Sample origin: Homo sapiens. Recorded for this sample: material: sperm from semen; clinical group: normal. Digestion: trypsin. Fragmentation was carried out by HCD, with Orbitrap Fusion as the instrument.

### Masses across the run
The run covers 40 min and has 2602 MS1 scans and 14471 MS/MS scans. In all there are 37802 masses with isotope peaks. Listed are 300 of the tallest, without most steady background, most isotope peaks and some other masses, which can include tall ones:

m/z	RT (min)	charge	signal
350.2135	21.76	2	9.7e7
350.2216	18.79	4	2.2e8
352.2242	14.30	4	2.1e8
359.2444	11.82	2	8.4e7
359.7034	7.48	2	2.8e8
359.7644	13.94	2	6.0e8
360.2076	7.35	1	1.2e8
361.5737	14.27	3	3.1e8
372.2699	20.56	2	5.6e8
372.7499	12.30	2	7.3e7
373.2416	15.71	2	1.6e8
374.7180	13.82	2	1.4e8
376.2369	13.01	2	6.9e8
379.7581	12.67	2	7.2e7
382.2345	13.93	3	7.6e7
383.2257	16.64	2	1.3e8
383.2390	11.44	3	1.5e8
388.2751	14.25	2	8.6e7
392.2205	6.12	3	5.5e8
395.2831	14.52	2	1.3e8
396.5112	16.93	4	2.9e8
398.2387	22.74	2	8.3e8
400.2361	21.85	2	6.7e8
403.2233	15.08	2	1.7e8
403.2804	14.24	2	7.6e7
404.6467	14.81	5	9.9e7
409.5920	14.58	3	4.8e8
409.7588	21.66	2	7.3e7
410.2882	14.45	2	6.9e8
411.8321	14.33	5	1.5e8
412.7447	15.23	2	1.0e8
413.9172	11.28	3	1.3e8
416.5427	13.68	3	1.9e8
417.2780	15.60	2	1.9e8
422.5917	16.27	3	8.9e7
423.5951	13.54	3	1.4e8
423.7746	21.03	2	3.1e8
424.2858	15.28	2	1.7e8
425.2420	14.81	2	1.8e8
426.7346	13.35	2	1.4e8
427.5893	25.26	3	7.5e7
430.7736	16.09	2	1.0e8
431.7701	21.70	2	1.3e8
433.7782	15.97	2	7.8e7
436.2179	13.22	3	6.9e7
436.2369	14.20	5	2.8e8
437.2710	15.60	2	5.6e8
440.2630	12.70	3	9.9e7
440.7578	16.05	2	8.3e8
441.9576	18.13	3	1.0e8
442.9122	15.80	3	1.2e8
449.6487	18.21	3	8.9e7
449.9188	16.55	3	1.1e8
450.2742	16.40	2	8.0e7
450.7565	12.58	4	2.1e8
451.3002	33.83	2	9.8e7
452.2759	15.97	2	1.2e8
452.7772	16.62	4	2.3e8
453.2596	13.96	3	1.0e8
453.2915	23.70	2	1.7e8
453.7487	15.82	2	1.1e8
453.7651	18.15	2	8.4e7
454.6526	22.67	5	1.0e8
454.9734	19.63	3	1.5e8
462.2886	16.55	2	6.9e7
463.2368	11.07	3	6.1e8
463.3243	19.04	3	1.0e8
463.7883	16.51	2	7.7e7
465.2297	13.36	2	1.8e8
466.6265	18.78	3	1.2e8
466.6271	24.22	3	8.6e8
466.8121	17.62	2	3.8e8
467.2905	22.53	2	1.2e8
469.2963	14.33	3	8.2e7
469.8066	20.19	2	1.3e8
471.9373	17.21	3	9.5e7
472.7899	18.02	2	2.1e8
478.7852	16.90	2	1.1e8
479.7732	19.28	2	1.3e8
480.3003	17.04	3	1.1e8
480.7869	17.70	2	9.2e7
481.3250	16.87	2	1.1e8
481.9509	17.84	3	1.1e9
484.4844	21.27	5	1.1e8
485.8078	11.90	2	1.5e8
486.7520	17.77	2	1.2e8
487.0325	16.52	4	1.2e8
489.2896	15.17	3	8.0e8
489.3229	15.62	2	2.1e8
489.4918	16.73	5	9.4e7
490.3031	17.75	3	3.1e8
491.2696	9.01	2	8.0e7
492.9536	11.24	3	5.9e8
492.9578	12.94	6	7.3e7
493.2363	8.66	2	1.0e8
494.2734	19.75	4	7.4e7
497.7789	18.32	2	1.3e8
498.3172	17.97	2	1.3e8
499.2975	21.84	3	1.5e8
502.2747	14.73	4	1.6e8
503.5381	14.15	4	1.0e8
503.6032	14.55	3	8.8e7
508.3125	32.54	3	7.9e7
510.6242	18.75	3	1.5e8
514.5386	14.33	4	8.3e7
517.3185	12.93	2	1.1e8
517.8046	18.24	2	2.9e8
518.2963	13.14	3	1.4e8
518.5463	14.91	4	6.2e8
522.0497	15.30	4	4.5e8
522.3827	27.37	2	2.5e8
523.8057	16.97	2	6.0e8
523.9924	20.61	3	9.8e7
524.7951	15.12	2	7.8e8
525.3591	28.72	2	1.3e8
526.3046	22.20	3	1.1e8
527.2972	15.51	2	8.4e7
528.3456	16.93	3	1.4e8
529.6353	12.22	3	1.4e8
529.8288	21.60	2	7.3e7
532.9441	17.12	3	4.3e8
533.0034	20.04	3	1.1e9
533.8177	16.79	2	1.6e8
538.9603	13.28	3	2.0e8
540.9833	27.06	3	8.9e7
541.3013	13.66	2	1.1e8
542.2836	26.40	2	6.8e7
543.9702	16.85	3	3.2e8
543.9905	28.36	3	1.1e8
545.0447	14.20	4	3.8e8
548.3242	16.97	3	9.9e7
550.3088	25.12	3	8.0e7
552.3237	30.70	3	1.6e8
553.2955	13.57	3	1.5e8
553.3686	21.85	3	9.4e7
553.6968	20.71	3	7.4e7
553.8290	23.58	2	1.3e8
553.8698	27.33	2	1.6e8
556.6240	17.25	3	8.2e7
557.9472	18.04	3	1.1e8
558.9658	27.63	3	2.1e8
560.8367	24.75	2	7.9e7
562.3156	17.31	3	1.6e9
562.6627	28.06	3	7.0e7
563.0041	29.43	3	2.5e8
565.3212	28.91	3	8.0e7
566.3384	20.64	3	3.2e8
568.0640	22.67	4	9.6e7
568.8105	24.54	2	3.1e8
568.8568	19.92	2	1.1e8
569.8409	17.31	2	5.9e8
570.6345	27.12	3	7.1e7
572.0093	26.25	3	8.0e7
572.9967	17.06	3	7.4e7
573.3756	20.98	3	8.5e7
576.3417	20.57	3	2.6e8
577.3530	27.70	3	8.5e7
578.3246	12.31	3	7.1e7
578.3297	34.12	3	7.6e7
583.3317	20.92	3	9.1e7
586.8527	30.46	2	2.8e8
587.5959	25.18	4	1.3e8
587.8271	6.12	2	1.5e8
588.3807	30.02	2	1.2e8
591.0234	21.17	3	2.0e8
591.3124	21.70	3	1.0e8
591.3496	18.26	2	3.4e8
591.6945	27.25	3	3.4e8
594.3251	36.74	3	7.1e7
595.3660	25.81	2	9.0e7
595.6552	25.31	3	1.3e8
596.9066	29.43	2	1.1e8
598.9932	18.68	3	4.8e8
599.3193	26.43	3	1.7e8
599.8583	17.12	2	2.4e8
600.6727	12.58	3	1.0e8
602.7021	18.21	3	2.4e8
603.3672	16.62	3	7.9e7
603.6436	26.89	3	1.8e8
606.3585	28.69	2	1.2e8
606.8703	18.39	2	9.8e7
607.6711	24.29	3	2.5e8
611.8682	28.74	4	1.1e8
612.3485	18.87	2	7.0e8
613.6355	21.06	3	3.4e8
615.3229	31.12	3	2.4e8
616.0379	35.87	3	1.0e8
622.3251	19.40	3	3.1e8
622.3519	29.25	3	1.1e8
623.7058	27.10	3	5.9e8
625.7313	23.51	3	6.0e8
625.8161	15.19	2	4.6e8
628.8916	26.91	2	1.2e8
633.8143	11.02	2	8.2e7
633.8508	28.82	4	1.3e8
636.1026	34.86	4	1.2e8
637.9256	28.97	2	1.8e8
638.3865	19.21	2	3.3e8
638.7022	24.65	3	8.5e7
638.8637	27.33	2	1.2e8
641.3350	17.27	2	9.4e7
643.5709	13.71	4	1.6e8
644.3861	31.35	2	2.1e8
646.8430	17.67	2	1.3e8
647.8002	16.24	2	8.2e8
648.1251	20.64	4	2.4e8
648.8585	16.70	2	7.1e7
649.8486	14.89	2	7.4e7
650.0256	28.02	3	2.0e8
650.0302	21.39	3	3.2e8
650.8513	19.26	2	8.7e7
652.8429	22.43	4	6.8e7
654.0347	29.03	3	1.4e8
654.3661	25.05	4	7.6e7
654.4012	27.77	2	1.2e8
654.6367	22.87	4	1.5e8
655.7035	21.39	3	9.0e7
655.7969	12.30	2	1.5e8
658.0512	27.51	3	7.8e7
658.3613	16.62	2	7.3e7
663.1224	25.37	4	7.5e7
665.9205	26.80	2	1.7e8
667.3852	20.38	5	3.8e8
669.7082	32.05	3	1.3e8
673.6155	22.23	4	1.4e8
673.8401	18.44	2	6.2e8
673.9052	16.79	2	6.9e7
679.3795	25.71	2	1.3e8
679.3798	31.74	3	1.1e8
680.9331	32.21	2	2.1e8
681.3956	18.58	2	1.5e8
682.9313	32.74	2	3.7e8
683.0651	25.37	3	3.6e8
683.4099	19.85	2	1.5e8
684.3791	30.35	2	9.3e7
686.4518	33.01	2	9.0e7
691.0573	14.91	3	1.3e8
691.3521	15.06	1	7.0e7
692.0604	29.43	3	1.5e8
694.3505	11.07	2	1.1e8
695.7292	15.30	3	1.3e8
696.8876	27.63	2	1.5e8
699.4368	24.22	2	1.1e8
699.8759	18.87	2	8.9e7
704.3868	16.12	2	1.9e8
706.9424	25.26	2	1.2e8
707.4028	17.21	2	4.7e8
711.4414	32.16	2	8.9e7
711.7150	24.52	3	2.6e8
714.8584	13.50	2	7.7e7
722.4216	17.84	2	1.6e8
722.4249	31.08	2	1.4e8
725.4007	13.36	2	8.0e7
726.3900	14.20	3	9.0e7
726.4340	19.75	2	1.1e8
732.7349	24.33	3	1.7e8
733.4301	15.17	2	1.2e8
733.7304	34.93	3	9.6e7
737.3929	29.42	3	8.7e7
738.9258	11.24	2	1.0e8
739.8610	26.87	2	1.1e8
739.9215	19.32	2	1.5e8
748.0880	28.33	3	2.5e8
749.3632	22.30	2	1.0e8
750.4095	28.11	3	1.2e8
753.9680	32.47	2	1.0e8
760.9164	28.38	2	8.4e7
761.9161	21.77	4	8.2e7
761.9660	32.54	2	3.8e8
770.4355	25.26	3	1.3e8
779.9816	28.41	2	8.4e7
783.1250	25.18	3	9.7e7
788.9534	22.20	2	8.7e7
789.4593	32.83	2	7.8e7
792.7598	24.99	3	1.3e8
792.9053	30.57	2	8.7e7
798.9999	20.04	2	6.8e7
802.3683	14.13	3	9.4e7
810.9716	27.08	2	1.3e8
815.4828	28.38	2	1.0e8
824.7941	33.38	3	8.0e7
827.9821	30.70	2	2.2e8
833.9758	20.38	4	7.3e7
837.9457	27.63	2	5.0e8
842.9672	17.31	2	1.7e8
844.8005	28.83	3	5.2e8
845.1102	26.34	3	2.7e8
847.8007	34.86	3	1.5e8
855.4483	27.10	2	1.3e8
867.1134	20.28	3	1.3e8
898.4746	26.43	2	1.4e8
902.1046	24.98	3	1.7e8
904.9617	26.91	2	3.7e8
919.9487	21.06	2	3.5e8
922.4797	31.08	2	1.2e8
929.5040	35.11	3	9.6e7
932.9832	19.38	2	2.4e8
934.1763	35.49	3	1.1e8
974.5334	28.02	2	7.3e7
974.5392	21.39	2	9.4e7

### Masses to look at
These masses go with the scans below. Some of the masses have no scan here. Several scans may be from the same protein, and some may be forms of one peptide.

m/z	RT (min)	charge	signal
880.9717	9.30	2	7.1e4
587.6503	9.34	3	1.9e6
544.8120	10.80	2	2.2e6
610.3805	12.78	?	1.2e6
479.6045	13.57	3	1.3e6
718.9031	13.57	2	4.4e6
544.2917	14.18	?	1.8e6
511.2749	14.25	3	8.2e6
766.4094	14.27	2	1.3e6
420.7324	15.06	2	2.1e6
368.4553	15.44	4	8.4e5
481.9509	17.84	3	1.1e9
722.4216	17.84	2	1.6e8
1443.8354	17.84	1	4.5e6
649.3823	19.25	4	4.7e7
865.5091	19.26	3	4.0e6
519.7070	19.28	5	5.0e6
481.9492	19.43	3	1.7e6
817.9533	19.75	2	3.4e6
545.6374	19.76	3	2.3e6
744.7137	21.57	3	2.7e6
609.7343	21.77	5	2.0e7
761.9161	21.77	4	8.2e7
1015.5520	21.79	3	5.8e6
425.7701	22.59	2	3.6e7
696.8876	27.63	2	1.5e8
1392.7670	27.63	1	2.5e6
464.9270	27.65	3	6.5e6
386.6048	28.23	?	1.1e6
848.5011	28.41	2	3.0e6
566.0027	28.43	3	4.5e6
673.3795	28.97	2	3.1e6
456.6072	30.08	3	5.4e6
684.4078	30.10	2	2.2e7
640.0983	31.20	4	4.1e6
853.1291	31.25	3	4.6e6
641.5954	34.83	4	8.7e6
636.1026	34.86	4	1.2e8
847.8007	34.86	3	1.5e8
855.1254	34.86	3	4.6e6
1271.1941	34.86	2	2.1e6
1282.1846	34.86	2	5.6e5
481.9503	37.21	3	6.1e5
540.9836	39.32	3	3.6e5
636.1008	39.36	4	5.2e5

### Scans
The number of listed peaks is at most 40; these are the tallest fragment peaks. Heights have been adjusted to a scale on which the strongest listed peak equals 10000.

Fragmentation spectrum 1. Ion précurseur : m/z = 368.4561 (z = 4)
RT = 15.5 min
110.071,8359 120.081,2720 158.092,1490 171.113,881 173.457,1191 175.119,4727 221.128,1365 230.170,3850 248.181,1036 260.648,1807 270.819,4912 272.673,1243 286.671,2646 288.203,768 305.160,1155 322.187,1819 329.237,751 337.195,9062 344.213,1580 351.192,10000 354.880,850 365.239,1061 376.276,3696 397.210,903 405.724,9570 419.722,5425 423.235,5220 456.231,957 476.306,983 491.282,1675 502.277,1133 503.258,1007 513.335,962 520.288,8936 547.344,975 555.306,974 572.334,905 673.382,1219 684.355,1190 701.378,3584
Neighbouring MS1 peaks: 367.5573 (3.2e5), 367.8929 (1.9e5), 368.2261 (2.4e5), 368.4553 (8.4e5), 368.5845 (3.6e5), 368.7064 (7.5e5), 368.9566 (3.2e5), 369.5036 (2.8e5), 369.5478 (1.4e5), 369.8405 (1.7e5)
Suggested sequence: (+229.16)-RGEEHLPTFR
Certainty: 99%
Assignments: H immonium 110.071; F immonium 120.081; y1-NH3 158.092; y1 175.119; cleaved tag 230.170; y4++ 260.648; b3++ 286.671; y2-NH3 305.160; y2 322.187; b4++ 351.192; b5++ 419.722; y3 423.235; y4-H2O 502.277; y4-NH3 503.258; y4 520.288; b3-NH3 555.306; b3 572.334; a4 673.382; b4-NH3 684.355; b4 701.378

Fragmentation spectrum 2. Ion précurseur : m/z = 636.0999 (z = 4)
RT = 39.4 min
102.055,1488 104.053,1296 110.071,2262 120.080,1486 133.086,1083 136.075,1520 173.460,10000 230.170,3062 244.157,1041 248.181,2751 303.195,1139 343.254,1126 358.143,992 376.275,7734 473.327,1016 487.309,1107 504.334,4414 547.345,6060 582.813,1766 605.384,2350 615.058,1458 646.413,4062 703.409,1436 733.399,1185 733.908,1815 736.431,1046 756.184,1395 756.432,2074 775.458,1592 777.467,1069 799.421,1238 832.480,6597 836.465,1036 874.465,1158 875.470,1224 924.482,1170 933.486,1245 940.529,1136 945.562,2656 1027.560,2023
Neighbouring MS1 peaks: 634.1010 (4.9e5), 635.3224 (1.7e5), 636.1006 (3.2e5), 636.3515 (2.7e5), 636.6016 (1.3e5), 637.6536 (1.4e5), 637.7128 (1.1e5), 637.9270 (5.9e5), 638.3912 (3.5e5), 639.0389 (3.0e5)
Suggested sequence: (+229.16)-FGIVEGLMTTVHSYTATQK(+229.16)
Certainty: 99%
Assignments: E immonium 102.055; M immonium 104.053; H immonium 110.071; F immonium 120.080; Y immonium 136.075; cleaved tag 230.170; y2-NH3++ 244.157; y3++ 303.195; y1 376.275; y2-NH3 487.309; y2 504.334; b3 547.345; y8++ 582.813; y3 605.384; b4 646.413; y11++ 733.399; b5 775.458; y5 777.467; b6 832.480; b15-H2O++ 924.482; b15++ 933.486; y6 940.529; b7 945.562; y7 1027.560

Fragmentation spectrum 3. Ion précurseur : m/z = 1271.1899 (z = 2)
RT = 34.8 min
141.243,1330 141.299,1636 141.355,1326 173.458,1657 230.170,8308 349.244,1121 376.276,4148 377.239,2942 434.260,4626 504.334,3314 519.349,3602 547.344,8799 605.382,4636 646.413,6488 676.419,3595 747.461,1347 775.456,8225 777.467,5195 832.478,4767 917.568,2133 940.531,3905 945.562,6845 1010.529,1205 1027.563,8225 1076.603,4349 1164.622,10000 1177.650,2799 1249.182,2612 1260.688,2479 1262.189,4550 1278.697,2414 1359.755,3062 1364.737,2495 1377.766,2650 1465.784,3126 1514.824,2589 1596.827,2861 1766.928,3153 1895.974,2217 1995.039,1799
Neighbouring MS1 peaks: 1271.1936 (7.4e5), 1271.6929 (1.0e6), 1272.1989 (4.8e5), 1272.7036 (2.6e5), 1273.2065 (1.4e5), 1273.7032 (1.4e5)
Same neutral mass as scan 2, at another charge, but 5 min earlier. The peaks in common include scan 2's b6, b7, y1, y2, y3, y5, y6 and y7.
Suggested sequence: (+229.16)-FGIVEGLMTTVHSYTATQK(+229.16)
Certainty: 99%
Assignments: cleaved tag 230.170; a1 349.244; y1 376.276; b1 377.239; b2 434.260; y2 504.334; a3 519.349; b3 547.344; y3 605.382; b4 646.413; y4 676.419; a5 747.461; b5 775.456; y5 777.467; b6 832.478; a7 917.568; y6 940.531; b7 945.562; y7-NH3 1010.529; y7 1027.563; b8 1076.603; y8 1164.622; b9 1177.650; b10-H2O 1260.688; precursor-H2O++ 1262.189; b10 1278.697; b11-H2O 1359.755; y10 1364.737; b11 1377.766; y11 1465.784; b12 1514.824; y12 1596.827; y14 1766.928; y15 1895.974; y16 1995.039

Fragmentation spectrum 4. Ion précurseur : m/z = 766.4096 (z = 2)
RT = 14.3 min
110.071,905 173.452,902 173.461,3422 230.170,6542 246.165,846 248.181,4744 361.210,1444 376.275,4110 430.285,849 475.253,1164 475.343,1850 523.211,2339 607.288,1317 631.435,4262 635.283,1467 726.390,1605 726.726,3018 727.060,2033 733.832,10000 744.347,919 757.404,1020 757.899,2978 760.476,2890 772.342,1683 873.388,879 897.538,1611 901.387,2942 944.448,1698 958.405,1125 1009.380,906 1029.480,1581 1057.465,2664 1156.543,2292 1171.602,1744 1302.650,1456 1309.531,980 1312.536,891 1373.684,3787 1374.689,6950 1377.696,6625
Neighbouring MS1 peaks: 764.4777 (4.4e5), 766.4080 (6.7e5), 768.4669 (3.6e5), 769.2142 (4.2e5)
Suggested sequence: (+229.16)-MNC(+57.02)HEGVVK(+229.16)
Certainty: 99%
Assignments: H immonium 110.071; cleaved tag 230.170; b1 361.210; y1 376.275; b2 475.253; y2 475.343; a3 607.288; y4 631.435; b3 635.283; a4 744.347; precursor-H2O++ 757.404; precursor-NH3++ 757.899; y5 760.476; b4 772.342; a5 873.388; y6 897.538; b5 901.387; b6 958.405; a7 1029.480; b7 1057.465; b8 1156.543; y8 1171.602

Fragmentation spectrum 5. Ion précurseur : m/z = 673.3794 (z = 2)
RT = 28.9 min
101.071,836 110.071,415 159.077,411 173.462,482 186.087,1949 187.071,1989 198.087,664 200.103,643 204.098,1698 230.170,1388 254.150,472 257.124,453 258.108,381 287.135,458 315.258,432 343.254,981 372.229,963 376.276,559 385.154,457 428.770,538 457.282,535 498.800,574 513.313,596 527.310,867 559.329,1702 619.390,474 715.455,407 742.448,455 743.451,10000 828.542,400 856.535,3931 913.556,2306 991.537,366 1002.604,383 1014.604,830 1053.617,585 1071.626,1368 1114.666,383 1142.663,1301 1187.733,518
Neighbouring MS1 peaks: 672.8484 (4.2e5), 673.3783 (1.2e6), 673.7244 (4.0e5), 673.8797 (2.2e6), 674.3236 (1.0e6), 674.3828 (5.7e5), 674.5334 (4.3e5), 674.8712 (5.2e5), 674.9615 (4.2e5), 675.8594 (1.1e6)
Suggested sequence: (+229.16)-LSELALGTGAQG
Certainty: 99%
Assignments: Q immonium 101.071; internal GT 159.077; y2-H2O 186.087; y2-NH3 187.071; internal AQ 200.103; y2 204.098; cleaved tag 230.170; y3-H2O 257.124; y3-NH3 258.108; internal GTGA 287.135; a1 315.258; b1 343.254; b3 559.329; a5 715.455; b5 743.451; a6 828.542; b6 856.535; b7 913.556; b8 1014.604; b9-H2O 1053.617; b9 1071.626; a10 1114.666; b10 1142.663

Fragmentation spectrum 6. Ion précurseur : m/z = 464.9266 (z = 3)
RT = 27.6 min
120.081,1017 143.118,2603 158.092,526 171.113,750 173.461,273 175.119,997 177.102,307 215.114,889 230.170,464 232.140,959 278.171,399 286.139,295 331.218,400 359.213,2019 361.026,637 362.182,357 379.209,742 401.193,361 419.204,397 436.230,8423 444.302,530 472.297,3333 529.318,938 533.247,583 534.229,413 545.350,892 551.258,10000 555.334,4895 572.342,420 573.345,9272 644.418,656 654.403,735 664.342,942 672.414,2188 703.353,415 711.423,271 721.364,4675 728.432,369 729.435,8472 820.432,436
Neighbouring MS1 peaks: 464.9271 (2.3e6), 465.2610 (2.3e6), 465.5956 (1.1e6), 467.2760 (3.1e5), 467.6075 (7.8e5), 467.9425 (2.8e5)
Suggested sequence: (+229.16)-ELTVGIN(+0.98)GFGR
Certainty: 99%
Assignments: F immonium 120.081; internal GI-CO 143.118; y1-NH3 158.092; internal GI 171.113; y1 175.119; y2-NH3 215.114; cleaved tag 230.170; y2 232.140; internal GIN(+0.98) 286.139; a1 331.218; b1 359.213; y3-NH3 362.182; y3 379.209; y4-NH3 419.204; y4 436.230; a2 444.302; b2 472.297; y5-NH3 534.229; a3 545.350; y5 551.258; b3-H2O 555.334; b3 573.345; a4 644.418; b4-H2O 654.403; y6 664.342; b4 672.414; b5-H2O 711.423; y7 721.364; b5 729.435; y8 820.432

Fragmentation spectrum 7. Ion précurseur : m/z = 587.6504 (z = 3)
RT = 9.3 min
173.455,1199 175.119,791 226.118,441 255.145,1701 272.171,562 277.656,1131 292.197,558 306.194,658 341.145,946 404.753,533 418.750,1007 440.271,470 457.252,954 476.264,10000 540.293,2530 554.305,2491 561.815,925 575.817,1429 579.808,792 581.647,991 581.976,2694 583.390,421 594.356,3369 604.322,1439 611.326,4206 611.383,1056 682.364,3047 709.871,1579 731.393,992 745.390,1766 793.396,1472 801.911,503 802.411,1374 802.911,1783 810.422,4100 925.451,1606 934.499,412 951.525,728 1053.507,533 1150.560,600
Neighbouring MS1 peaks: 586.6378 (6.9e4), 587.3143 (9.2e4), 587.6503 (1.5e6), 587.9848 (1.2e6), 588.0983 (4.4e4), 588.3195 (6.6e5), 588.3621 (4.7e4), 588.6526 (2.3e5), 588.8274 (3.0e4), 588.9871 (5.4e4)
Suggested sequence: (+229.16)-RGPAPQDQAGPGGAPR
Certainty: 99%
Assignments: y1 175.119; internal PQ 226.118; y2-NH3 255.145; y2 272.171; y6++ 277.656; b4++ 306.194; internal PQD 341.145; b6++ 418.750; y5 457.252; b7++ 476.264; b8++ 540.293; y6 554.305; b9++ 575.817; precursor-H2O+++ 581.647; precursor-NH3+++ 581.976; a4 583.390; b4-NH3 594.356; b10++ 604.322; y7 611.326; b4 611.383; y8 682.364; b13++ 709.871; b14++ 745.390; y9-NH3 793.396; y9 810.422; y10 925.451; b7-NH3 934.499; b7 951.525; y11 1053.507; y12 1150.560

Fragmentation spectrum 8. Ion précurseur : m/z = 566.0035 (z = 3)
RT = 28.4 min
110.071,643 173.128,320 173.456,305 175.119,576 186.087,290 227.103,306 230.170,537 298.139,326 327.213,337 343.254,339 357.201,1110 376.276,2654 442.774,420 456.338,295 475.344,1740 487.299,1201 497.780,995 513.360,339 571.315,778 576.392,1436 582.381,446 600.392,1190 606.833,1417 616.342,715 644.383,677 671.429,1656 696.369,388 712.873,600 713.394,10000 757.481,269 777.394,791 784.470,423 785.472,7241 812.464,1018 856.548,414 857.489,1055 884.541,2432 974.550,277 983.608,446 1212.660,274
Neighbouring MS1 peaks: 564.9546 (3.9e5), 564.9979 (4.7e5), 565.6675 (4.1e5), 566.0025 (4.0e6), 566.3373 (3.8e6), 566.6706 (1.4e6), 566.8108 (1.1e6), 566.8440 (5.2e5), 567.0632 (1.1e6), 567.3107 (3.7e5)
Suggested sequence: (+229.16)-LLGSANVVPEALQR
Certainty: 99%
Assignments: y1 175.119; internal AN 186.087; internal PE 227.103; cleaved tag 230.170; internal PEA 298.139; b1 343.254; y6++ 357.201; b2 456.338; y4 487.299; b3 513.360; b4-H2O 582.381; b4 600.392; y5 616.342; b5 671.429; y6-NH3 696.369; y6 713.394; a6 757.481; b6 785.472; y7 812.464; a7 856.548; b7 884.541; b8 983.608

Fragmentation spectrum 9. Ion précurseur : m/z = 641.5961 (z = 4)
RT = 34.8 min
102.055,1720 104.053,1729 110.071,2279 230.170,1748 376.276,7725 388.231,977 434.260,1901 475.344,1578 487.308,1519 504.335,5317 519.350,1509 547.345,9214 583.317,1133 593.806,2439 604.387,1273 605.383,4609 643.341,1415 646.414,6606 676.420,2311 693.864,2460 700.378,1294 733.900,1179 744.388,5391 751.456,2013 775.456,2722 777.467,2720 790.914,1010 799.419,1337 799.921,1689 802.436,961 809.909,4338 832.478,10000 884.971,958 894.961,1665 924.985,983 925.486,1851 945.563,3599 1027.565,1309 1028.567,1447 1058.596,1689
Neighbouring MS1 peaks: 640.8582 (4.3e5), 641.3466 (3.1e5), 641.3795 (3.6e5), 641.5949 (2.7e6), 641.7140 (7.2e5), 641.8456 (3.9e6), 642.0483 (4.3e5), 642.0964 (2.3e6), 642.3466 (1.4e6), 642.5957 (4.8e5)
Suggested sequence: unidentified

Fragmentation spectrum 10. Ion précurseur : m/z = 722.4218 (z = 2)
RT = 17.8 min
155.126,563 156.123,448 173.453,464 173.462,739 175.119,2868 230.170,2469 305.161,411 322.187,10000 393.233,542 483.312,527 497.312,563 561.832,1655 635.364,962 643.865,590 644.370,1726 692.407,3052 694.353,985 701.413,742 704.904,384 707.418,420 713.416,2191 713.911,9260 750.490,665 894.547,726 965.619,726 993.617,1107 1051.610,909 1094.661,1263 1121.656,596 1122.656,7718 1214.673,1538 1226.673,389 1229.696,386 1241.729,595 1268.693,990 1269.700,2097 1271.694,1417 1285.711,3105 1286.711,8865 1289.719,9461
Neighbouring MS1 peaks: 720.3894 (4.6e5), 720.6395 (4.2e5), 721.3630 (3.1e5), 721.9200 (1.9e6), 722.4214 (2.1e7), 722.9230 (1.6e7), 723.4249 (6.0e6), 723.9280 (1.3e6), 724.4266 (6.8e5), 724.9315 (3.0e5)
Suggested sequence: (+229.16)-YK(+229.16)GSVEFR
Certainty: 99%
Assignments: y1 175.119; cleaved tag 230.170; y2-NH3 305.161; y2 322.187; b1 393.233; b5++ 497.312; b6++ 561.832; b7++ 635.364; y6 694.353; precursor-H2O++ 713.416; precursor-NH3++ 713.911; b2 750.490; b4 894.547; a5 965.619; b5 993.617; y7 1051.610; a6 1094.661; b6 1122.656

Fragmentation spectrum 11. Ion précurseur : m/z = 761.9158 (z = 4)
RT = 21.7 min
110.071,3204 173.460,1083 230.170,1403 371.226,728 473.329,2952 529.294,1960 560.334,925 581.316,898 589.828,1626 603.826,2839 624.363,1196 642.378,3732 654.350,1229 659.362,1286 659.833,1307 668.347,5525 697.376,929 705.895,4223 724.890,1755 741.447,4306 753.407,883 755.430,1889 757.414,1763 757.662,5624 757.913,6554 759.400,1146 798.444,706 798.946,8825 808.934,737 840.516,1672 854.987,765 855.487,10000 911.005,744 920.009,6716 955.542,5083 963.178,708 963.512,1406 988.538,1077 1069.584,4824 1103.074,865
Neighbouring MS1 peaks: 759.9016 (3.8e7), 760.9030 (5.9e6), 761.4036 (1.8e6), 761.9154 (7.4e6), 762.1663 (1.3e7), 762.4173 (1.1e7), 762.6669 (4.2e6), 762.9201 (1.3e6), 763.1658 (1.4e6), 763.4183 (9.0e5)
Suggested sequence: (+229.16)-NGQLVVDNHEISVYQC(+57.02)K(+229.16)EPK(+229.16)
Certainty: 99%
Assignments: H immonium 110.071; cleaved tag 230.170; y2 473.329; b3 529.294; y5++ 560.334; b9++ 603.826; y6++ 624.363; b4 642.378; y12+++ 659.362; b10-NH3++ 659.833; b10++ 668.347; y13+++ 697.376; y7++ 705.895; b11++ 724.890; b5 741.447; y8++ 755.430; precursor-H2O++++ 757.414; precursor-NH3++++ 757.662; precursor-NH3++++ iso1 757.913; b12-H2O++ 759.400; y9++ 798.946; b13-H2O++ 808.934; b6 840.516; y10++ 855.487; y11-H2O++ 911.005; y11++ 920.009; b7 955.542; y12++ 988.538; b8 1069.584; y14++ 1103.074

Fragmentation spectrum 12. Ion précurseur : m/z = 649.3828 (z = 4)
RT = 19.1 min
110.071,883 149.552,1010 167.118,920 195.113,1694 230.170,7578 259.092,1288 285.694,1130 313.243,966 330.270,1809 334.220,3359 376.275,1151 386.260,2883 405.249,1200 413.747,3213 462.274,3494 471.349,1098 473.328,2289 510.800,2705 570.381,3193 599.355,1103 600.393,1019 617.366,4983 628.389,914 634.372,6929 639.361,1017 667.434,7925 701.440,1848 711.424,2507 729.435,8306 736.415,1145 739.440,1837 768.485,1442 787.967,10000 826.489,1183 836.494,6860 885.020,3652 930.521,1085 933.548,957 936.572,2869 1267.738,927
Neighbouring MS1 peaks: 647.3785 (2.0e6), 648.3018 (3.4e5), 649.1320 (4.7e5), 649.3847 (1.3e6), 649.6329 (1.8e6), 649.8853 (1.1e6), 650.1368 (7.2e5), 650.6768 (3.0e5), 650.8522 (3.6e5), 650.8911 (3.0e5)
Suggested sequence: EEIK(+229.16)PPPPPLPPHPATPPPK(+229.16)
Certainty: 99%
Assignments: H immonium 110.071; internal PP-CO 167.118; internal PP 195.113; cleaved tag 230.170; b2 259.092; y3++ 285.694; y4++ 334.220; y1 376.275; internal PPPL 405.249; b5++ 413.747; b6++ 462.274; internal IK(+229.16) 471.349; y2 473.328; b7++ 510.800; y3 570.381; internal PPPPPL 599.355; internal EIK(+229.16) 600.393; y10++ 634.372; internal PPLPPH 639.361; y4 667.434; a4 701.440; b4-H2O 711.424; b4 729.435; y12++ 739.440; y5 768.485; y13++ 787.967; b5 826.489; y14++ 836.494; y15++ 885.020; y16++ 933.548; y7 936.572; y10 1267.738

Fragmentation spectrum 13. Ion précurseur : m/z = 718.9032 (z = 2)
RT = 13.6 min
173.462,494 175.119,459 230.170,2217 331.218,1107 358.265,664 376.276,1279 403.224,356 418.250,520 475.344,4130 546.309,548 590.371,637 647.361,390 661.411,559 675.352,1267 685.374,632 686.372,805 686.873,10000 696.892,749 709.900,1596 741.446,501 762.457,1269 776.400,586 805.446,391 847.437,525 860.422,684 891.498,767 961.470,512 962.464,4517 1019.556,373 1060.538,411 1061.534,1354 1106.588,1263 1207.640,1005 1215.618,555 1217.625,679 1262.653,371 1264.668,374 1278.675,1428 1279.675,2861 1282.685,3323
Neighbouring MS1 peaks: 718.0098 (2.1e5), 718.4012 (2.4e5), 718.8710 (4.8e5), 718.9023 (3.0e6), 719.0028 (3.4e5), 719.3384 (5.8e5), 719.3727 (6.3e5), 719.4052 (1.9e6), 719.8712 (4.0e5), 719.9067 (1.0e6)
Suggested sequence: (+229.16)-TSQETADVK(+229.16)
Certainty: 99%
Assignments: cleaved tag 230.170; b1 331.218; y1-H2O 358.265; y1 376.276; b2 418.250; y2 475.344; b3 546.309; y3 590.371; a4 647.361; y4 661.411; b4 675.352; precursor-H2O++ 709.900; y5 762.457; b5 776.400; b6 847.437; y6 891.498; b7 962.464; y7 1019.556; b8 1061.534; y8 1106.588

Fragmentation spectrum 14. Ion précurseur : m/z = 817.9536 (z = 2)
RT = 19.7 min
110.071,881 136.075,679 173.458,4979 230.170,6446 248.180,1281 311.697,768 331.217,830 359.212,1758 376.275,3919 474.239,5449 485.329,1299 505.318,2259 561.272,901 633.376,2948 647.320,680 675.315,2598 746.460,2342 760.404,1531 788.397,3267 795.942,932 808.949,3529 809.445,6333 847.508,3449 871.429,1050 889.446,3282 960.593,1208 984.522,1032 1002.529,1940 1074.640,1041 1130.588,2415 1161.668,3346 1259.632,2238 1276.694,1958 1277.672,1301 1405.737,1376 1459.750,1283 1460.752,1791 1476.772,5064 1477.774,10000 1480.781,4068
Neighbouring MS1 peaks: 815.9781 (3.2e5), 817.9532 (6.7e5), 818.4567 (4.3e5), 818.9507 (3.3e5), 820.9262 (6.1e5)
Suggested sequence: (+229.16)-EDSNLTLQEK(+229.16)
Certainty: 99%
Assignments: cleaved tag 230.170; a1 331.217; b1 359.212; y1 376.275; b2 474.239; y2 505.318; b3 561.272; y3 633.376; a4 647.320; b4 675.315; y4 746.460; a5 760.404; b5 788.397; precursor-H2O++ 808.949; precursor-NH3++ 809.445; y5 847.508; b6-H2O 871.429; b6 889.446; y6 960.593; b7-H2O 984.522; b7 1002.529; y7 1074.640; b8 1130.588; y8 1161.668; b9 1259.632; y9 1276.694

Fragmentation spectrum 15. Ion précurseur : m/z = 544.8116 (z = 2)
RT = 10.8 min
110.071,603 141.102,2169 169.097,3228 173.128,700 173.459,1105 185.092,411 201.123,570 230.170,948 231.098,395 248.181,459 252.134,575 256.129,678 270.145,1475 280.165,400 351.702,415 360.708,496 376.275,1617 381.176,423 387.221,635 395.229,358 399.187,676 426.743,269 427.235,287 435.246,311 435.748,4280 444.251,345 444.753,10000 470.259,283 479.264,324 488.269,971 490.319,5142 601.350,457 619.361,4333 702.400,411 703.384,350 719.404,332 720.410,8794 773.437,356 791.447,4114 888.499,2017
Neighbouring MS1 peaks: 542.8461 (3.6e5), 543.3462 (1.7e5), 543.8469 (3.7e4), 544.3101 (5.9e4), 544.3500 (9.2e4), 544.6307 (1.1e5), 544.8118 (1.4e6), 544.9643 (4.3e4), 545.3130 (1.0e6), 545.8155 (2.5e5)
Suggested sequence: LSPATENK(+229.16)
Certainty: 99%
Assignments: internal PA-CO 141.102; internal PA 169.097; a2 173.128; internal SP 185.092; b2 201.123; cleaved tag 230.170; internal TE 231.098; internal PAT-H2O 252.134; internal SPA 256.129; internal PAT 270.145; b3-H2O 280.165; y4-H2O++ 351.702; y4++ 360.708; y1 376.275; y5-H2O++ 387.221; internal PATE 399.187; y6-H2O++ 435.748; y6++ 444.753; b5 470.259; y7-H2O++ 479.264; y7++ 488.269; y2 490.319; y3-H2O 601.350; y3 619.361; y4-H2O 702.400; y4-NH3 703.384; y4 720.410; y5-H2O 773.437; y5 791.447; y6 888.499

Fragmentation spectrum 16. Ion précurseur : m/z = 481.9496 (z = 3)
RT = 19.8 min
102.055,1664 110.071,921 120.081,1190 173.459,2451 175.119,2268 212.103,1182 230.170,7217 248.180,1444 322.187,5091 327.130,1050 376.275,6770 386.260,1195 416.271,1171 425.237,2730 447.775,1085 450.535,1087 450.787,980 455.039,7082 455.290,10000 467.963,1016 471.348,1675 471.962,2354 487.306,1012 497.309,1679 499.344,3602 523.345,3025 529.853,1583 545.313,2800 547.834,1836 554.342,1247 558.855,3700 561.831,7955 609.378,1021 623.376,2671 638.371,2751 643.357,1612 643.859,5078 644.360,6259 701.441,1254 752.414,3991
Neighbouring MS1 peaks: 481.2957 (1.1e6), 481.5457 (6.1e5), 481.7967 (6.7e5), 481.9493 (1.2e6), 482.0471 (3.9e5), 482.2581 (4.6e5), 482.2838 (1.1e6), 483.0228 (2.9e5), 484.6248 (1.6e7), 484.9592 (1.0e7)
The same neutral mass as scan 10, in a different charge state, but 2 min later. The peaks in common include scan 10's b5++, b6++, y1 and y2.
Suggested sequence: (+229.16)-YK(+229.16)GSVEFR
Certainty: 98%
Assignments: E immonium 102.055; F immonium 120.081; y1 175.119; cleaved tag 230.170; y2 322.187; b4++ 447.775; b5++ 497.309; b6++ 561.831

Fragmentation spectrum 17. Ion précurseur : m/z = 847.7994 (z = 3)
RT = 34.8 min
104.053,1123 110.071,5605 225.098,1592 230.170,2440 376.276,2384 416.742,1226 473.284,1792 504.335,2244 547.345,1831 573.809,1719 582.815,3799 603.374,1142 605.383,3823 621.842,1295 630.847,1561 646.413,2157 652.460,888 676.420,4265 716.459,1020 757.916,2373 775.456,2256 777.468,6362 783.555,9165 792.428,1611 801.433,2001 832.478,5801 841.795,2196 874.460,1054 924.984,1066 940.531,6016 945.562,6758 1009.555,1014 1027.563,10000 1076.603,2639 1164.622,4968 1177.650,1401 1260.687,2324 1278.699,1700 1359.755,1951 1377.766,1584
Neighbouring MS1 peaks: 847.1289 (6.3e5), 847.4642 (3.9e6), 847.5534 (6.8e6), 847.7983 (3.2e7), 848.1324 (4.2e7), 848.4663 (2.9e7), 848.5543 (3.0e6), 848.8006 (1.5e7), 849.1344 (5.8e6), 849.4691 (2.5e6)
Same neutral mass as scan 2, in a different charge state, but 5 min earlier. Shared peaks include scan 2's b7, y1, y2, y3, y5, y6, y7 and y8++.
Suggested sequence: (+229.16)-FGIVEGLMTTVHSYTATQK(+229.16)
Certainty: 99%
Assignments: M immonium 104.053; H immonium 110.071; internal HS 225.098; cleaved tag 230.170; y1 376.276; y2 504.335; b3 547.345; y8-H2O++ 573.809; y8++ 582.815; y3 605.383; b4 646.413; y4 676.420; b12++ 757.916; b5 775.456; y5 777.468; b13-H2O++ 792.428; b13++ 801.433; b6 832.478; precursor-H2O+++ 841.795; y6 940.531; b7 945.562; y7-H2O 1009.555; y7 1027.563; b8 1076.603; y8 1164.622; b9 1177.650; b10-H2O 1260.687; b10 1278.699; b11-H2O 1359.755; b11 1377.766

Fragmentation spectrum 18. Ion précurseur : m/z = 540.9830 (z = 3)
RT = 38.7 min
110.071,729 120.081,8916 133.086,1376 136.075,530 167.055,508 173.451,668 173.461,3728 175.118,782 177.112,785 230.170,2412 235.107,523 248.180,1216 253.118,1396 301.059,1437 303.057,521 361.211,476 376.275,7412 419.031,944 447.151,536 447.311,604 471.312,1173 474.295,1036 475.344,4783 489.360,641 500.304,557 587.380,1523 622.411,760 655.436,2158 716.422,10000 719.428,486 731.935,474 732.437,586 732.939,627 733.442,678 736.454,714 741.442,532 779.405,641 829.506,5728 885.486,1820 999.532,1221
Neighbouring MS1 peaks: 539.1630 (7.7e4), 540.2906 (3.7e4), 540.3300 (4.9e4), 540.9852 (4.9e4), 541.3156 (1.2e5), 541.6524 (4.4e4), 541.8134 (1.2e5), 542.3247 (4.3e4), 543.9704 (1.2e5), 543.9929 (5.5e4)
Suggested sequence: (+229.16)-AGIALN(+0.98)DNFVK(+229.16)
Certainty: 95%
Assignments: F immonium 120.081; cleaved tag 230.170; y1 376.275; b3 471.312; y2 475.344; y3 622.411; b5 655.436; y4-NH3 719.428; y4 736.454; b7 885.486; b8 999.532

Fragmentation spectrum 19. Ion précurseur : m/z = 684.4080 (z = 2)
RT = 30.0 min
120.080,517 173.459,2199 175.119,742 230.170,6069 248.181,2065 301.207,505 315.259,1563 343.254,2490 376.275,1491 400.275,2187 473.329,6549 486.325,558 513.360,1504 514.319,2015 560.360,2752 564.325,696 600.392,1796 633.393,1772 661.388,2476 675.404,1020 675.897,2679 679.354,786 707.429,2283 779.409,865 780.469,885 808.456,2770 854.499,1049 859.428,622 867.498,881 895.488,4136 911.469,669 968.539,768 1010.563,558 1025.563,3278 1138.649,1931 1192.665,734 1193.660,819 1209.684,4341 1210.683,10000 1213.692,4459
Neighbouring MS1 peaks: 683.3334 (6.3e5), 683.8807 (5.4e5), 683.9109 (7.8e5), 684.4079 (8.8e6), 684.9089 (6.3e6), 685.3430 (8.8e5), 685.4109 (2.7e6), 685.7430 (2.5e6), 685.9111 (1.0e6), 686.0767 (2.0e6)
Suggested sequence: (+229.16)-LGNFFSPK(+229.16)
Certainty: 99%
Assignments: F immonium 120.080; cleaved tag 230.170; a1 315.259; b1 343.254; y1 376.275; b2 400.275; y2 473.329; a3 486.325; b3 514.319; y3 560.360; a4 633.393; b4 661.388; precursor-H2O++ 675.404; precursor-NH3++ 675.897; y4 707.429; b5 808.456; y5 854.499; a6 867.498; b6 895.488; y6 968.539; y7 1025.563

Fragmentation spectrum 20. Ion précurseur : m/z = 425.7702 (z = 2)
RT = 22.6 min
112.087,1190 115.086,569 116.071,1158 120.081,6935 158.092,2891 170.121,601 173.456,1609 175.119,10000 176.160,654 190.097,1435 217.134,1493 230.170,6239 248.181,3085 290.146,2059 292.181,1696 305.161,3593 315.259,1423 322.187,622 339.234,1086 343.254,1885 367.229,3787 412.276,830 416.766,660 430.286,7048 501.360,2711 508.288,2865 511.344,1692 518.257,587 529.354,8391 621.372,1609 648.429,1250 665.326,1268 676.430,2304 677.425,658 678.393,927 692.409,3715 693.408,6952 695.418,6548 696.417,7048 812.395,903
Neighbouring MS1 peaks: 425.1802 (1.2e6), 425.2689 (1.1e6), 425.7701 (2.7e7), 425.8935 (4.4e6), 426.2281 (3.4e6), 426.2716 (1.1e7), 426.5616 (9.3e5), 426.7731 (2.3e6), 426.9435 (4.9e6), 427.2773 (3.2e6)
Suggested sequence: no confident match

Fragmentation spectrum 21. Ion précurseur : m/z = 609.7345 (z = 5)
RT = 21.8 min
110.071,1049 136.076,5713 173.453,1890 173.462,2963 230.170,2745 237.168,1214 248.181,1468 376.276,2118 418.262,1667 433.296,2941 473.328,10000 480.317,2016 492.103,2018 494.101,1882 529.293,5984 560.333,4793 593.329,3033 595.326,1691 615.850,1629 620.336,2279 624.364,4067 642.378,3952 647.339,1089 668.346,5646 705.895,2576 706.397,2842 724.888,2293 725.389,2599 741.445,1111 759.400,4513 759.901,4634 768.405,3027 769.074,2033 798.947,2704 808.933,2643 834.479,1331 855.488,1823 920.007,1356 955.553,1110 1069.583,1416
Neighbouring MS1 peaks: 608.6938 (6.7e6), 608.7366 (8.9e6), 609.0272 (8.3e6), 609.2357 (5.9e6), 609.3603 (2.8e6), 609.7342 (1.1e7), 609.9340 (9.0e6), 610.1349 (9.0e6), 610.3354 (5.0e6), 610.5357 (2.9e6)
Same neutral mass as scan 11, at another charge and at about the same time. Shared peaks include scan 11's b11++, y2, y5++, y6++, y7++, y9++, y10++ and y11++.
Suggested sequence: (+229.16)-NGQLVVDNHEISVYQC(+57.02)K(+229.16)EPK(+229.16)
Certainty: 99%
Assignments: H immonium 110.071; Y immonium 136.076; cleaved tag 230.170; y2++ 237.168; y1 376.276; y2 473.328; y4++ 480.317; b3 529.293; y5++ 560.333; y6-NH3++ 615.850; y6++ 624.364; b4 642.378; internal C(+57.02)K(+229.16)E 647.339; b10++ 668.346; y7++ 705.895; y7++ iso1 706.397; b11++ 724.888; b11++ iso1 725.389; b5 741.445; b12-H2O++ 759.400; b12-H2O++ iso1 759.901; b12++ 768.405; y9++ 798.947; b13-H2O++ 808.933; y10++ 855.488; y11++ 920.007; b8 1069.583

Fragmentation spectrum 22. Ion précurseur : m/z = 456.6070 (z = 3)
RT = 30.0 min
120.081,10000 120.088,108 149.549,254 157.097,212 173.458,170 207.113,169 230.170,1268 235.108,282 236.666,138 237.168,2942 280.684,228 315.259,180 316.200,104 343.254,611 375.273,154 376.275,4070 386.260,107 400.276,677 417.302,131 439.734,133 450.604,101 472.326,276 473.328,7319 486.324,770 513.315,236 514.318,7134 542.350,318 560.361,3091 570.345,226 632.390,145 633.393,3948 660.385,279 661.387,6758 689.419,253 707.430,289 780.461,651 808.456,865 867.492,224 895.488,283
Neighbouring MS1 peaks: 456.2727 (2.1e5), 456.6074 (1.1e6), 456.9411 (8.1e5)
Same neutral mass as scan 19, in a different charge state and at about the same time. Shared peaks include that scan's b3, b4, b5, b6, y1, y2, y3 and y4.
Suggested sequence: (+229.16)-LGNFFSPK(+229.16)
Certainty: 99%
Assignments: F immonium 120.081; internal FS-CO 207.113; cleaved tag 230.170; internal FS 235.108; y2++ 237.168; y3++ 280.684; a1 315.259; b1 343.254; y1 376.275; b2 400.276; precursor-H2O+++ 450.604; y2 473.328; a3 486.324; b3 514.318; y3-H2O 542.350; y3 560.361; a4 633.393; b4 661.387; y4-H2O 689.419; y4 707.430; a5 780.461; b5 808.456; a6 867.492; b6 895.488

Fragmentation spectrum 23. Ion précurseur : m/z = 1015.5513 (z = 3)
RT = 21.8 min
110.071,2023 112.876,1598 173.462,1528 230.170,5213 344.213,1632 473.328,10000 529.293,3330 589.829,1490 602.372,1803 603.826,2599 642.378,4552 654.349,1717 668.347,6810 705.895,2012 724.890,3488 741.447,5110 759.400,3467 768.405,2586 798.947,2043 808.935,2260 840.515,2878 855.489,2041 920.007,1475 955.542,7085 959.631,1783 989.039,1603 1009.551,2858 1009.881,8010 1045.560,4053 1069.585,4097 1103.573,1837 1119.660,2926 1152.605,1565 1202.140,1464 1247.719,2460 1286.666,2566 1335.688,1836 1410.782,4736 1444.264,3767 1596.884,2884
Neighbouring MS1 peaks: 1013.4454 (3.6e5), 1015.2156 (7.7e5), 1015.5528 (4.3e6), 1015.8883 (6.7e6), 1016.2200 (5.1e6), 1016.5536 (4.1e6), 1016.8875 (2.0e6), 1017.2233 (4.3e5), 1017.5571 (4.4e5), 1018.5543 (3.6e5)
Same neutral mass as scan 11, at another charge and at about the same time. The peaks in common include scan 11's b9++, b10++, b11++, y2, y7++, y9++, y10++ and y11++.
Suggested sequence: (+229.16)-NGQLVVDNHEISVYQC(+57.02)K(+229.16)EPK(+229.16)
Certainty: 99%
Assignments: H immonium 110.071; cleaved tag 230.170; b1 344.213; y2 473.328; b3 529.293; y3 602.372; b9++ 603.826; b4 642.378; b10++ 668.347; y7++ 705.895; b11++ 724.890; b5 741.447; b12-H2O++ 759.400; b12++ 768.405; y9++ 798.947; b13-H2O++ 808.935; b6 840.515; y10++ 855.489; y11++ 920.007; b7 955.542; y4 959.631; precursor-H2O+++ 1009.551; precursor-NH3+++ 1009.881; y13++ 1045.560; b8 1069.585; y5 1119.660; y15++ 1152.605; y16++ 1202.140; y6 1247.719; b18++ 1286.666; b10 1335.688; y7 1410.782; y9 1596.884

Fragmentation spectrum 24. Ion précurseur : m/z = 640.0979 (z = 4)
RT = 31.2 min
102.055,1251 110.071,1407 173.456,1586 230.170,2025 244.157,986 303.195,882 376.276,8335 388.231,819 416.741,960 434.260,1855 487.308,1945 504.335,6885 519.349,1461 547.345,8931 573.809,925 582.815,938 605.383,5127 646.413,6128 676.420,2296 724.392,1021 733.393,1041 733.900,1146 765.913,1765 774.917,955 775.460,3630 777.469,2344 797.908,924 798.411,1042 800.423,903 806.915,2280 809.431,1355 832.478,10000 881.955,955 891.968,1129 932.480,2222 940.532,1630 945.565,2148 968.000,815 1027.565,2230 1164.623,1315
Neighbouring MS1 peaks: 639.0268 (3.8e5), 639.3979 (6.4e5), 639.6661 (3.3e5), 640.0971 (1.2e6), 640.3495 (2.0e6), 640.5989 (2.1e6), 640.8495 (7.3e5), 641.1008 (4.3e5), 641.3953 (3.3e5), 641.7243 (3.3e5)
Against scan 17, the neutral mass is about 15.99 Da heavier. The peaks in common include that scan's y2, y3, y4, y5, y6, y7, y8 and y8++. Moved by the same mass, divided by the ion's charge: scan 17's b12++ to 765.913, b13++ to 809.431.
Suggested sequence: (+229.16)-FGIVEGLM(+15.99)TTVHSYTATQK(+229.16)
Certainty: 99%
Assignments: E immonium 102.055; H immonium 110.071; cleaved tag 230.170; y2-NH3++ 244.157; y3++ 303.195; y1 376.276; b2 434.260; y2-NH3 487.308; y2 504.335; a3 519.349; b3 547.345; y8-H2O++ 573.809; y8++ 582.815; y3 605.383; b4 646.413; y4 676.420; y11-H2O++ 724.392; y11++ 733.393; y11++ iso1 733.900; b12++ 765.913; y12-CH4SO++ 774.917; b5 775.460; y5 777.469; y12-H2O++ 797.908; y12-H2O++ iso1 798.411; b13-H2O++ 800.423; y12++ 806.915; b13++ 809.431; b6 832.478; b14-H2O++ 881.955; y14++ 891.968; b15-H2O++ 932.480; y6 940.532; b7 945.565; b16-H2O++ 968.000; y7 1027.565; y8 1164.623

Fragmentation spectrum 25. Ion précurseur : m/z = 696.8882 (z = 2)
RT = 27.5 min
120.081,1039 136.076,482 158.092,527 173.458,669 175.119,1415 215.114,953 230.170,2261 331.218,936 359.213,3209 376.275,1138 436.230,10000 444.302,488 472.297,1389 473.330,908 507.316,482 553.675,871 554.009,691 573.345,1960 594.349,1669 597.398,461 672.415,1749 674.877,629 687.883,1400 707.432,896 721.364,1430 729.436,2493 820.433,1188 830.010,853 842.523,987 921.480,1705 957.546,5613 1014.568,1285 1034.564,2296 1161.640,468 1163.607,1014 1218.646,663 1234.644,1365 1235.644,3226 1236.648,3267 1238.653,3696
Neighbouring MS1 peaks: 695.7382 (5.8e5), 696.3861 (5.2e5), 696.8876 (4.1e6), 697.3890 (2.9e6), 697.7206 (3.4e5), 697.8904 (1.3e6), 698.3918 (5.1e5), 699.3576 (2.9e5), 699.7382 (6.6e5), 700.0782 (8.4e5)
Same neutral mass as scan 6, at another charge and at about the same time. Recurring here: scan 6's b2, b3, b4, b5, y1, y4, y7 and y8.
Suggested sequence: (+229.16)-ELTVGIN(+0.98)GFGR
Certainty: 99%
Assignments: F immonium 120.081; y1-NH3 158.092; y1 175.119; y2-NH3 215.114; cleaved tag 230.170; a1 331.218; b1 359.213; y4 436.230; a2 444.302; b2 472.297; b3 573.345; b4 672.415; precursor-H2O++ 687.883; y7 721.364; b5 729.436; y8 820.433; b6 842.523; y9 921.480; b7 957.546; b8 1014.568; y10 1034.564; b9 1161.640

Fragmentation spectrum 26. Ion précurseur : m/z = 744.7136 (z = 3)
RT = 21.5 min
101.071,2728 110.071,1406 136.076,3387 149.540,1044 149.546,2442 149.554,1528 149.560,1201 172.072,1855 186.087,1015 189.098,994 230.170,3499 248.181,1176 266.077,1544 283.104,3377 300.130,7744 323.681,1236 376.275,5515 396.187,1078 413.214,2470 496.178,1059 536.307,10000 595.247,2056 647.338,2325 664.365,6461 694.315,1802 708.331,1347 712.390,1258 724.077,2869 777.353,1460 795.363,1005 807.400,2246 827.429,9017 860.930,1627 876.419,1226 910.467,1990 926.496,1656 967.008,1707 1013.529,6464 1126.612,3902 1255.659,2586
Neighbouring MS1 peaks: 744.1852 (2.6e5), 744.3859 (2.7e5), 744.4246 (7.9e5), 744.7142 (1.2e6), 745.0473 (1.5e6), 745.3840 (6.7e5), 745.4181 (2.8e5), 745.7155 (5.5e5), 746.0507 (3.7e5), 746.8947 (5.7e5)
Suggested sequence: NGQLVVDNHEISVYQC(+57.02)K(+229.16)
Certainty: 99%
Assignments: Q immonium 101.071; H immonium 110.071; Y immonium 136.076; b2 172.072; internal GQ 186.087; cleaved tag 230.170; b3-NH3 283.104; b3 300.130; y1 376.275; b4-NH3 396.187; b4 413.214; internal DNHE 496.178; y2 536.307; y3-NH3 647.338; y3 664.365; y4 827.429; y12++ 860.930; y13++ 910.467; y5 926.496; y14++ 967.008; y6 1013.529; y7 1126.612; y8 1255.659

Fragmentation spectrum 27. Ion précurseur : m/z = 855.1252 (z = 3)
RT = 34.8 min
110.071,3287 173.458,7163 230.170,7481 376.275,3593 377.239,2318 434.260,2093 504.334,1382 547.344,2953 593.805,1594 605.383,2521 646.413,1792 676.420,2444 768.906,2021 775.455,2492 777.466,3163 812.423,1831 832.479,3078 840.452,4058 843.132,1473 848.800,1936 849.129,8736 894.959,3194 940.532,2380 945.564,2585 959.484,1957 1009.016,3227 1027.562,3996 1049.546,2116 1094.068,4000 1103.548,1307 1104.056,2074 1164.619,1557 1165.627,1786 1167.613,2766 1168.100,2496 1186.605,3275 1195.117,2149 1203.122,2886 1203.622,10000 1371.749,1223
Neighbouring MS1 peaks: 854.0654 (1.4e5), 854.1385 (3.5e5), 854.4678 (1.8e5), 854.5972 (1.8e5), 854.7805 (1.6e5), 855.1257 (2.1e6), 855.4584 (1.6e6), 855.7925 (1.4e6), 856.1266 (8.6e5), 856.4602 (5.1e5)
Suggested sequence: no reliable match

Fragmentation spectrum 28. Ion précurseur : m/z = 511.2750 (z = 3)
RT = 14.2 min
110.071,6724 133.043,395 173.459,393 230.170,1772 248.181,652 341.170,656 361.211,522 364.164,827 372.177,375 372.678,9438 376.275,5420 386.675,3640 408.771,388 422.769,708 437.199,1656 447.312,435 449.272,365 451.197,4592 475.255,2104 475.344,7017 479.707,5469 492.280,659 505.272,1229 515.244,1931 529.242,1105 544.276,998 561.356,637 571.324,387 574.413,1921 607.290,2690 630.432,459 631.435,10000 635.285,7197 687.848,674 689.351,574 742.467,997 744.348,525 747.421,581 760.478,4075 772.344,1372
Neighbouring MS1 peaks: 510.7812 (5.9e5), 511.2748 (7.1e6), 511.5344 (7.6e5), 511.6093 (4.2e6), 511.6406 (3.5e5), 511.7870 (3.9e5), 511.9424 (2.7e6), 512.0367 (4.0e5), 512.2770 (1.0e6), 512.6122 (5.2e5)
Same neutral mass as scan 4, at another charge and at about the same time. Shared peaks include that scan's b1, b2, b3, b4, y1, y2, y4 and y5.
Suggested sequence: (+229.16)-MNC(+57.02)HEGVVK(+229.16)
Certainty: 99%
Assignments: H immonium 110.071; C(cam) immonium 133.043; cleaved tag 230.170; b1 361.211; y1 376.275; b4++ 386.675; y6++ 449.272; b5++ 451.197; b2 475.255; y2 475.344; b6++ 479.707; precursor-H2O+++ 505.272; b7++ 529.242; y3 574.413; a3 607.290; y4 631.435; b3 635.285; y5-H2O 742.467; a4 744.348; y5 760.478; b4 772.344

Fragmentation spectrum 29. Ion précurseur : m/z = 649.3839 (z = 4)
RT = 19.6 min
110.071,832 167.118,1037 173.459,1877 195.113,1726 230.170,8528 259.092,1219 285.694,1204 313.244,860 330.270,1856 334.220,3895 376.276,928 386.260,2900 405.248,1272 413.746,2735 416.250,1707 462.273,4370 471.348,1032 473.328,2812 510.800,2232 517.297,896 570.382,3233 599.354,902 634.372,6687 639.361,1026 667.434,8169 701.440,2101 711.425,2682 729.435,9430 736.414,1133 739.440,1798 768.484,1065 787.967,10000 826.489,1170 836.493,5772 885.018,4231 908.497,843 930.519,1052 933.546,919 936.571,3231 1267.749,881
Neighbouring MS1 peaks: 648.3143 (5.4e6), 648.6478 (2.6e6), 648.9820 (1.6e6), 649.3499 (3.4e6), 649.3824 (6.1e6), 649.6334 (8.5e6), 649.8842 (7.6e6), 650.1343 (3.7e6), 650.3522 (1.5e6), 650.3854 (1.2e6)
The same precursor as scan 12. Recurring here: that scan's y5, y7, y10++, y12++, y13++, y14++, y15++ and y16++.
Suggested sequence: EEIK(+229.16)PPPPPLPPHPATPPPK(+229.16)
Certainty: 99%
Assignments: H immonium 110.071; internal PP-CO 167.118; internal PP 195.113; cleaved tag 230.170; b2 259.092; y3++ 285.694; y4++ 334.220; y1 376.276; internal PPPL 405.248; b5++ 413.746; b6++ 462.273; internal IK(+229.16) 471.348; y2 473.328; b7++ 510.800; y3 570.382; internal PPPPPL 599.354; y10++ 634.372; internal PPLPPH 639.361; y4 667.434; a4 701.440; b4-H2O 711.425; b4 729.435; y12++ 739.440; y5 768.484; y13++ 787.967; b5 826.489; y14++ 836.493; y15++ 885.018; y16++ 933.546; y7 936.571

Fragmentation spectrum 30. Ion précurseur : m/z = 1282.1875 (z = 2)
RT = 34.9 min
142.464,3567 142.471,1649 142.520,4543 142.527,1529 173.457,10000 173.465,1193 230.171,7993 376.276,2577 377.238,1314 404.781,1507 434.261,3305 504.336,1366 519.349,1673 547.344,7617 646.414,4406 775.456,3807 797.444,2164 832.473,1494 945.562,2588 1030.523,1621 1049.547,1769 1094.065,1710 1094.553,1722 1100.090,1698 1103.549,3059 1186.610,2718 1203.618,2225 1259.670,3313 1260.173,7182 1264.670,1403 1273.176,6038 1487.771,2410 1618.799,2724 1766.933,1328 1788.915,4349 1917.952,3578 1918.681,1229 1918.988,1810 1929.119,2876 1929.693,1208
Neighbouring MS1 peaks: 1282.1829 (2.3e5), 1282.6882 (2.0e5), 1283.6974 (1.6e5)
Suggested sequence: no peptide assigned

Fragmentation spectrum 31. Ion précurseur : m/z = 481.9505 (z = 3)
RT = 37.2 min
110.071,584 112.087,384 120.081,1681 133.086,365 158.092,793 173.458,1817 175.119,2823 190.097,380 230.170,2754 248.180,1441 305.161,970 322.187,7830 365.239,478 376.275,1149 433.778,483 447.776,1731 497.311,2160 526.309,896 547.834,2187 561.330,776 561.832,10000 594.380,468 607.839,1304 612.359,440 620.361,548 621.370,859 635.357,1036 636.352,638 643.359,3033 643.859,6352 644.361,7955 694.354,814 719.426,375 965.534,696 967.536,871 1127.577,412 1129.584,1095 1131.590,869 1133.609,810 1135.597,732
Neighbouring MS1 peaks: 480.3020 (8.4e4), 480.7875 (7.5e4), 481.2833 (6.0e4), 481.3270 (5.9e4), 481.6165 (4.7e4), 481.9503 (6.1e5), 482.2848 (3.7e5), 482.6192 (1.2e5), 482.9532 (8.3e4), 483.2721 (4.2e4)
Same neutral mass as scan 10, at another charge, but 19 min later. Recurring here: scan 10's b5++, b6++, y1, y2 and y6.
Suggested sequence: (+229.16)-YK(+229.16)GSVEFR
Certainty: 99%
Assignments: R-NH3 immonium 112.087; F immonium 120.081; y1-NH3 158.092; y1 175.119; cleaved tag 230.170; y2-NH3 305.161; y2 322.187; a1 365.239; b4++ 447.776; b5++ 497.311; y7++ 526.309; b6++ 561.832; y6 694.354

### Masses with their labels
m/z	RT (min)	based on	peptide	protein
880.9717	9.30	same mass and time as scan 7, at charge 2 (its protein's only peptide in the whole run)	(+229.16)-RGPAPQDQAGPGGAPR	CLPTM1 (rests on one peptide)
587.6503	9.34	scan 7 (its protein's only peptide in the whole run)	(+229.16)-RGPAPQDQAGPGGAPR	CLPTM1 (rests on one peptide)
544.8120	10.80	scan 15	LSPATENK(+229.16)	NUP93
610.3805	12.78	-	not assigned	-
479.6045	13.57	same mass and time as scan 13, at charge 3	(+229.16)-TSQETADVK(+229.16)	NUP93
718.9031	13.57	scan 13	(+229.16)-TSQETADVK(+229.16)	NUP93
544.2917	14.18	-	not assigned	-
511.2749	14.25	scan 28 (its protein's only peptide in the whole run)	(+229.16)-MNC(+57.02)HEGVVK(+229.16)	RNASE4 (rests on one peptide)
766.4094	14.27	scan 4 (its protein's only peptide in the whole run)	(+229.16)-MNC(+57.02)HEGVVK(+229.16)	RNASE4 (rests on one peptide)
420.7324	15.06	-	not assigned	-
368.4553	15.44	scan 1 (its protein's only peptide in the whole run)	(+229.16)-RGEEHLPTFR	SESN3 (rests on one peptide)
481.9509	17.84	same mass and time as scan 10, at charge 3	(+229.16)-YK(+229.16)GSVEFR	GAPDHS
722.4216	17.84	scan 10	(+229.16)-YK(+229.16)GSVEFR	GAPDHS
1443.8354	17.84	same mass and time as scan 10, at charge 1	(+229.16)-YK(+229.16)GSVEFR	GAPDHS
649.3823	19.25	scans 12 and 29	EEIK(+229.16)PPPPPLPPHPATPPPK(+229.16)	GAPDHS
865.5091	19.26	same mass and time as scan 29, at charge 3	EEIK(+229.16)PPPPPLPPHPATPPPK(+229.16)	GAPDHS
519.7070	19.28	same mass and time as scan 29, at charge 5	EEIK(+229.16)PPPPPLPPHPATPPPK(+229.16)	GAPDHS
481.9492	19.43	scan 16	(+229.16)-YK(+229.16)GSVEFR	GAPDHS
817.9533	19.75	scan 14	(+229.16)-EDSNLTLQEK(+229.16)	IQGAP1
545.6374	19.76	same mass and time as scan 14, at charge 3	(+229.16)-EDSNLTLQEK(+229.16)	IQGAP1
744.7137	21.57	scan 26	NGQLVVDNHEISVYQC(+57.02)K(+229.16)	GAPDHS
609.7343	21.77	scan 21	(+229.16)-NGQLVVDNHEISVYQC(+57.02)K(+229.16)EPK(+229.16)	GAPDHS
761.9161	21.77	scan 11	(+229.16)-NGQLVVDNHEISVYQC(+57.02)K(+229.16)EPK(+229.16)	GAPDHS
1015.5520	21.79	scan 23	(+229.16)-NGQLVVDNHEISVYQC(+57.02)K(+229.16)EPK(+229.16)	GAPDHS
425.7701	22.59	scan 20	not assigned	-
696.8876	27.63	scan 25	(+229.16)-ELTVGIN(+0.98)GFGR	GAPDHS
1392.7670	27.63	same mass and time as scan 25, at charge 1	(+229.16)-ELTVGIN(+0.98)GFGR	GAPDHS
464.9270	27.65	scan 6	(+229.16)-ELTVGIN(+0.98)GFGR	GAPDHS
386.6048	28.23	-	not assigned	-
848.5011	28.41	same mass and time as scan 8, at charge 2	(+229.16)-LLGSANVVPEALQR	MICAL1
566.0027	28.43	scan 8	(+229.16)-LLGSANVVPEALQR	MICAL1
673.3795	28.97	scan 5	(+229.16)-LSELALGTGAQG	MICAL1
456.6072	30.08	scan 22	(+229.16)-LGNFFSPK(+229.16)	IQGAP1
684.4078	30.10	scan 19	(+229.16)-LGNFFSPK(+229.16)	IQGAP1
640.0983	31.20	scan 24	(+229.16)-FGIVEGLM(+15.99)TTVHSYTATQK(+229.16)	GAPDHS
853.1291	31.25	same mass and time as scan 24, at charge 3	(+229.16)-FGIVEGLM(+15.99)TTVHSYTATQK(+229.16)	GAPDHS
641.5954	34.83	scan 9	not assigned	-
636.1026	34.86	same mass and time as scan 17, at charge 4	(+229.16)-FGIVEGLMTTVHSYTATQK(+229.16)	GAPDHS
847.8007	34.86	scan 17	(+229.16)-FGIVEGLMTTVHSYTATQK(+229.16)	GAPDHS
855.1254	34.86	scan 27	not assigned	-
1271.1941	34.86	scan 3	(+229.16)-FGIVEGLMTTVHSYTATQK(+229.16)	GAPDHS
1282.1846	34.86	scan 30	not assigned	-
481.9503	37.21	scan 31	(+229.16)-YK(+229.16)GSVEFR	GAPDHS
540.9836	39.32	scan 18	(+229.16)-AGIALN(+0.98)DNFVK(+229.16)	GAPDHS
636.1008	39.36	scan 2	(+229.16)-FGIVEGLMTTVHSYTATQK(+229.16)	GAPDHS

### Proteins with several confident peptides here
- Scans 2, 3, 6, 10, 11, 12, 16, 17, 18, 21, 23, 24, 25, 26, 29 and 31: 7 peptides of Glyceraldehyde-3-phosphate dehydrogenase, testis-specific (GAPDHS, O14556). These scans cover residues 49-68, 75-85, 127-154, 240-258 and 371-381 of its 408 residues.
- Scans 5 and 8: 2 peptides of [F-actin]-monooxygenase MICAL1 (MICAL1, Q8TDZ2). These scans cover residues 319-332 and 1056-1067 of its 1067 residues.
- Scans 13 and 15: 2 peptides of Nuclear pore complex protein Nup93 (NUP93, Q8N1F7). These scans cover residues 51-59 and 363-370 of its 819 residues.
- Scans 14, 19 and 22: 2 peptides of Ras GTPase-activating-like protein IQGAP1 (IQGAP1, P46940). These scans cover residues 81-88 and 1446-1455 of its 1657 residues.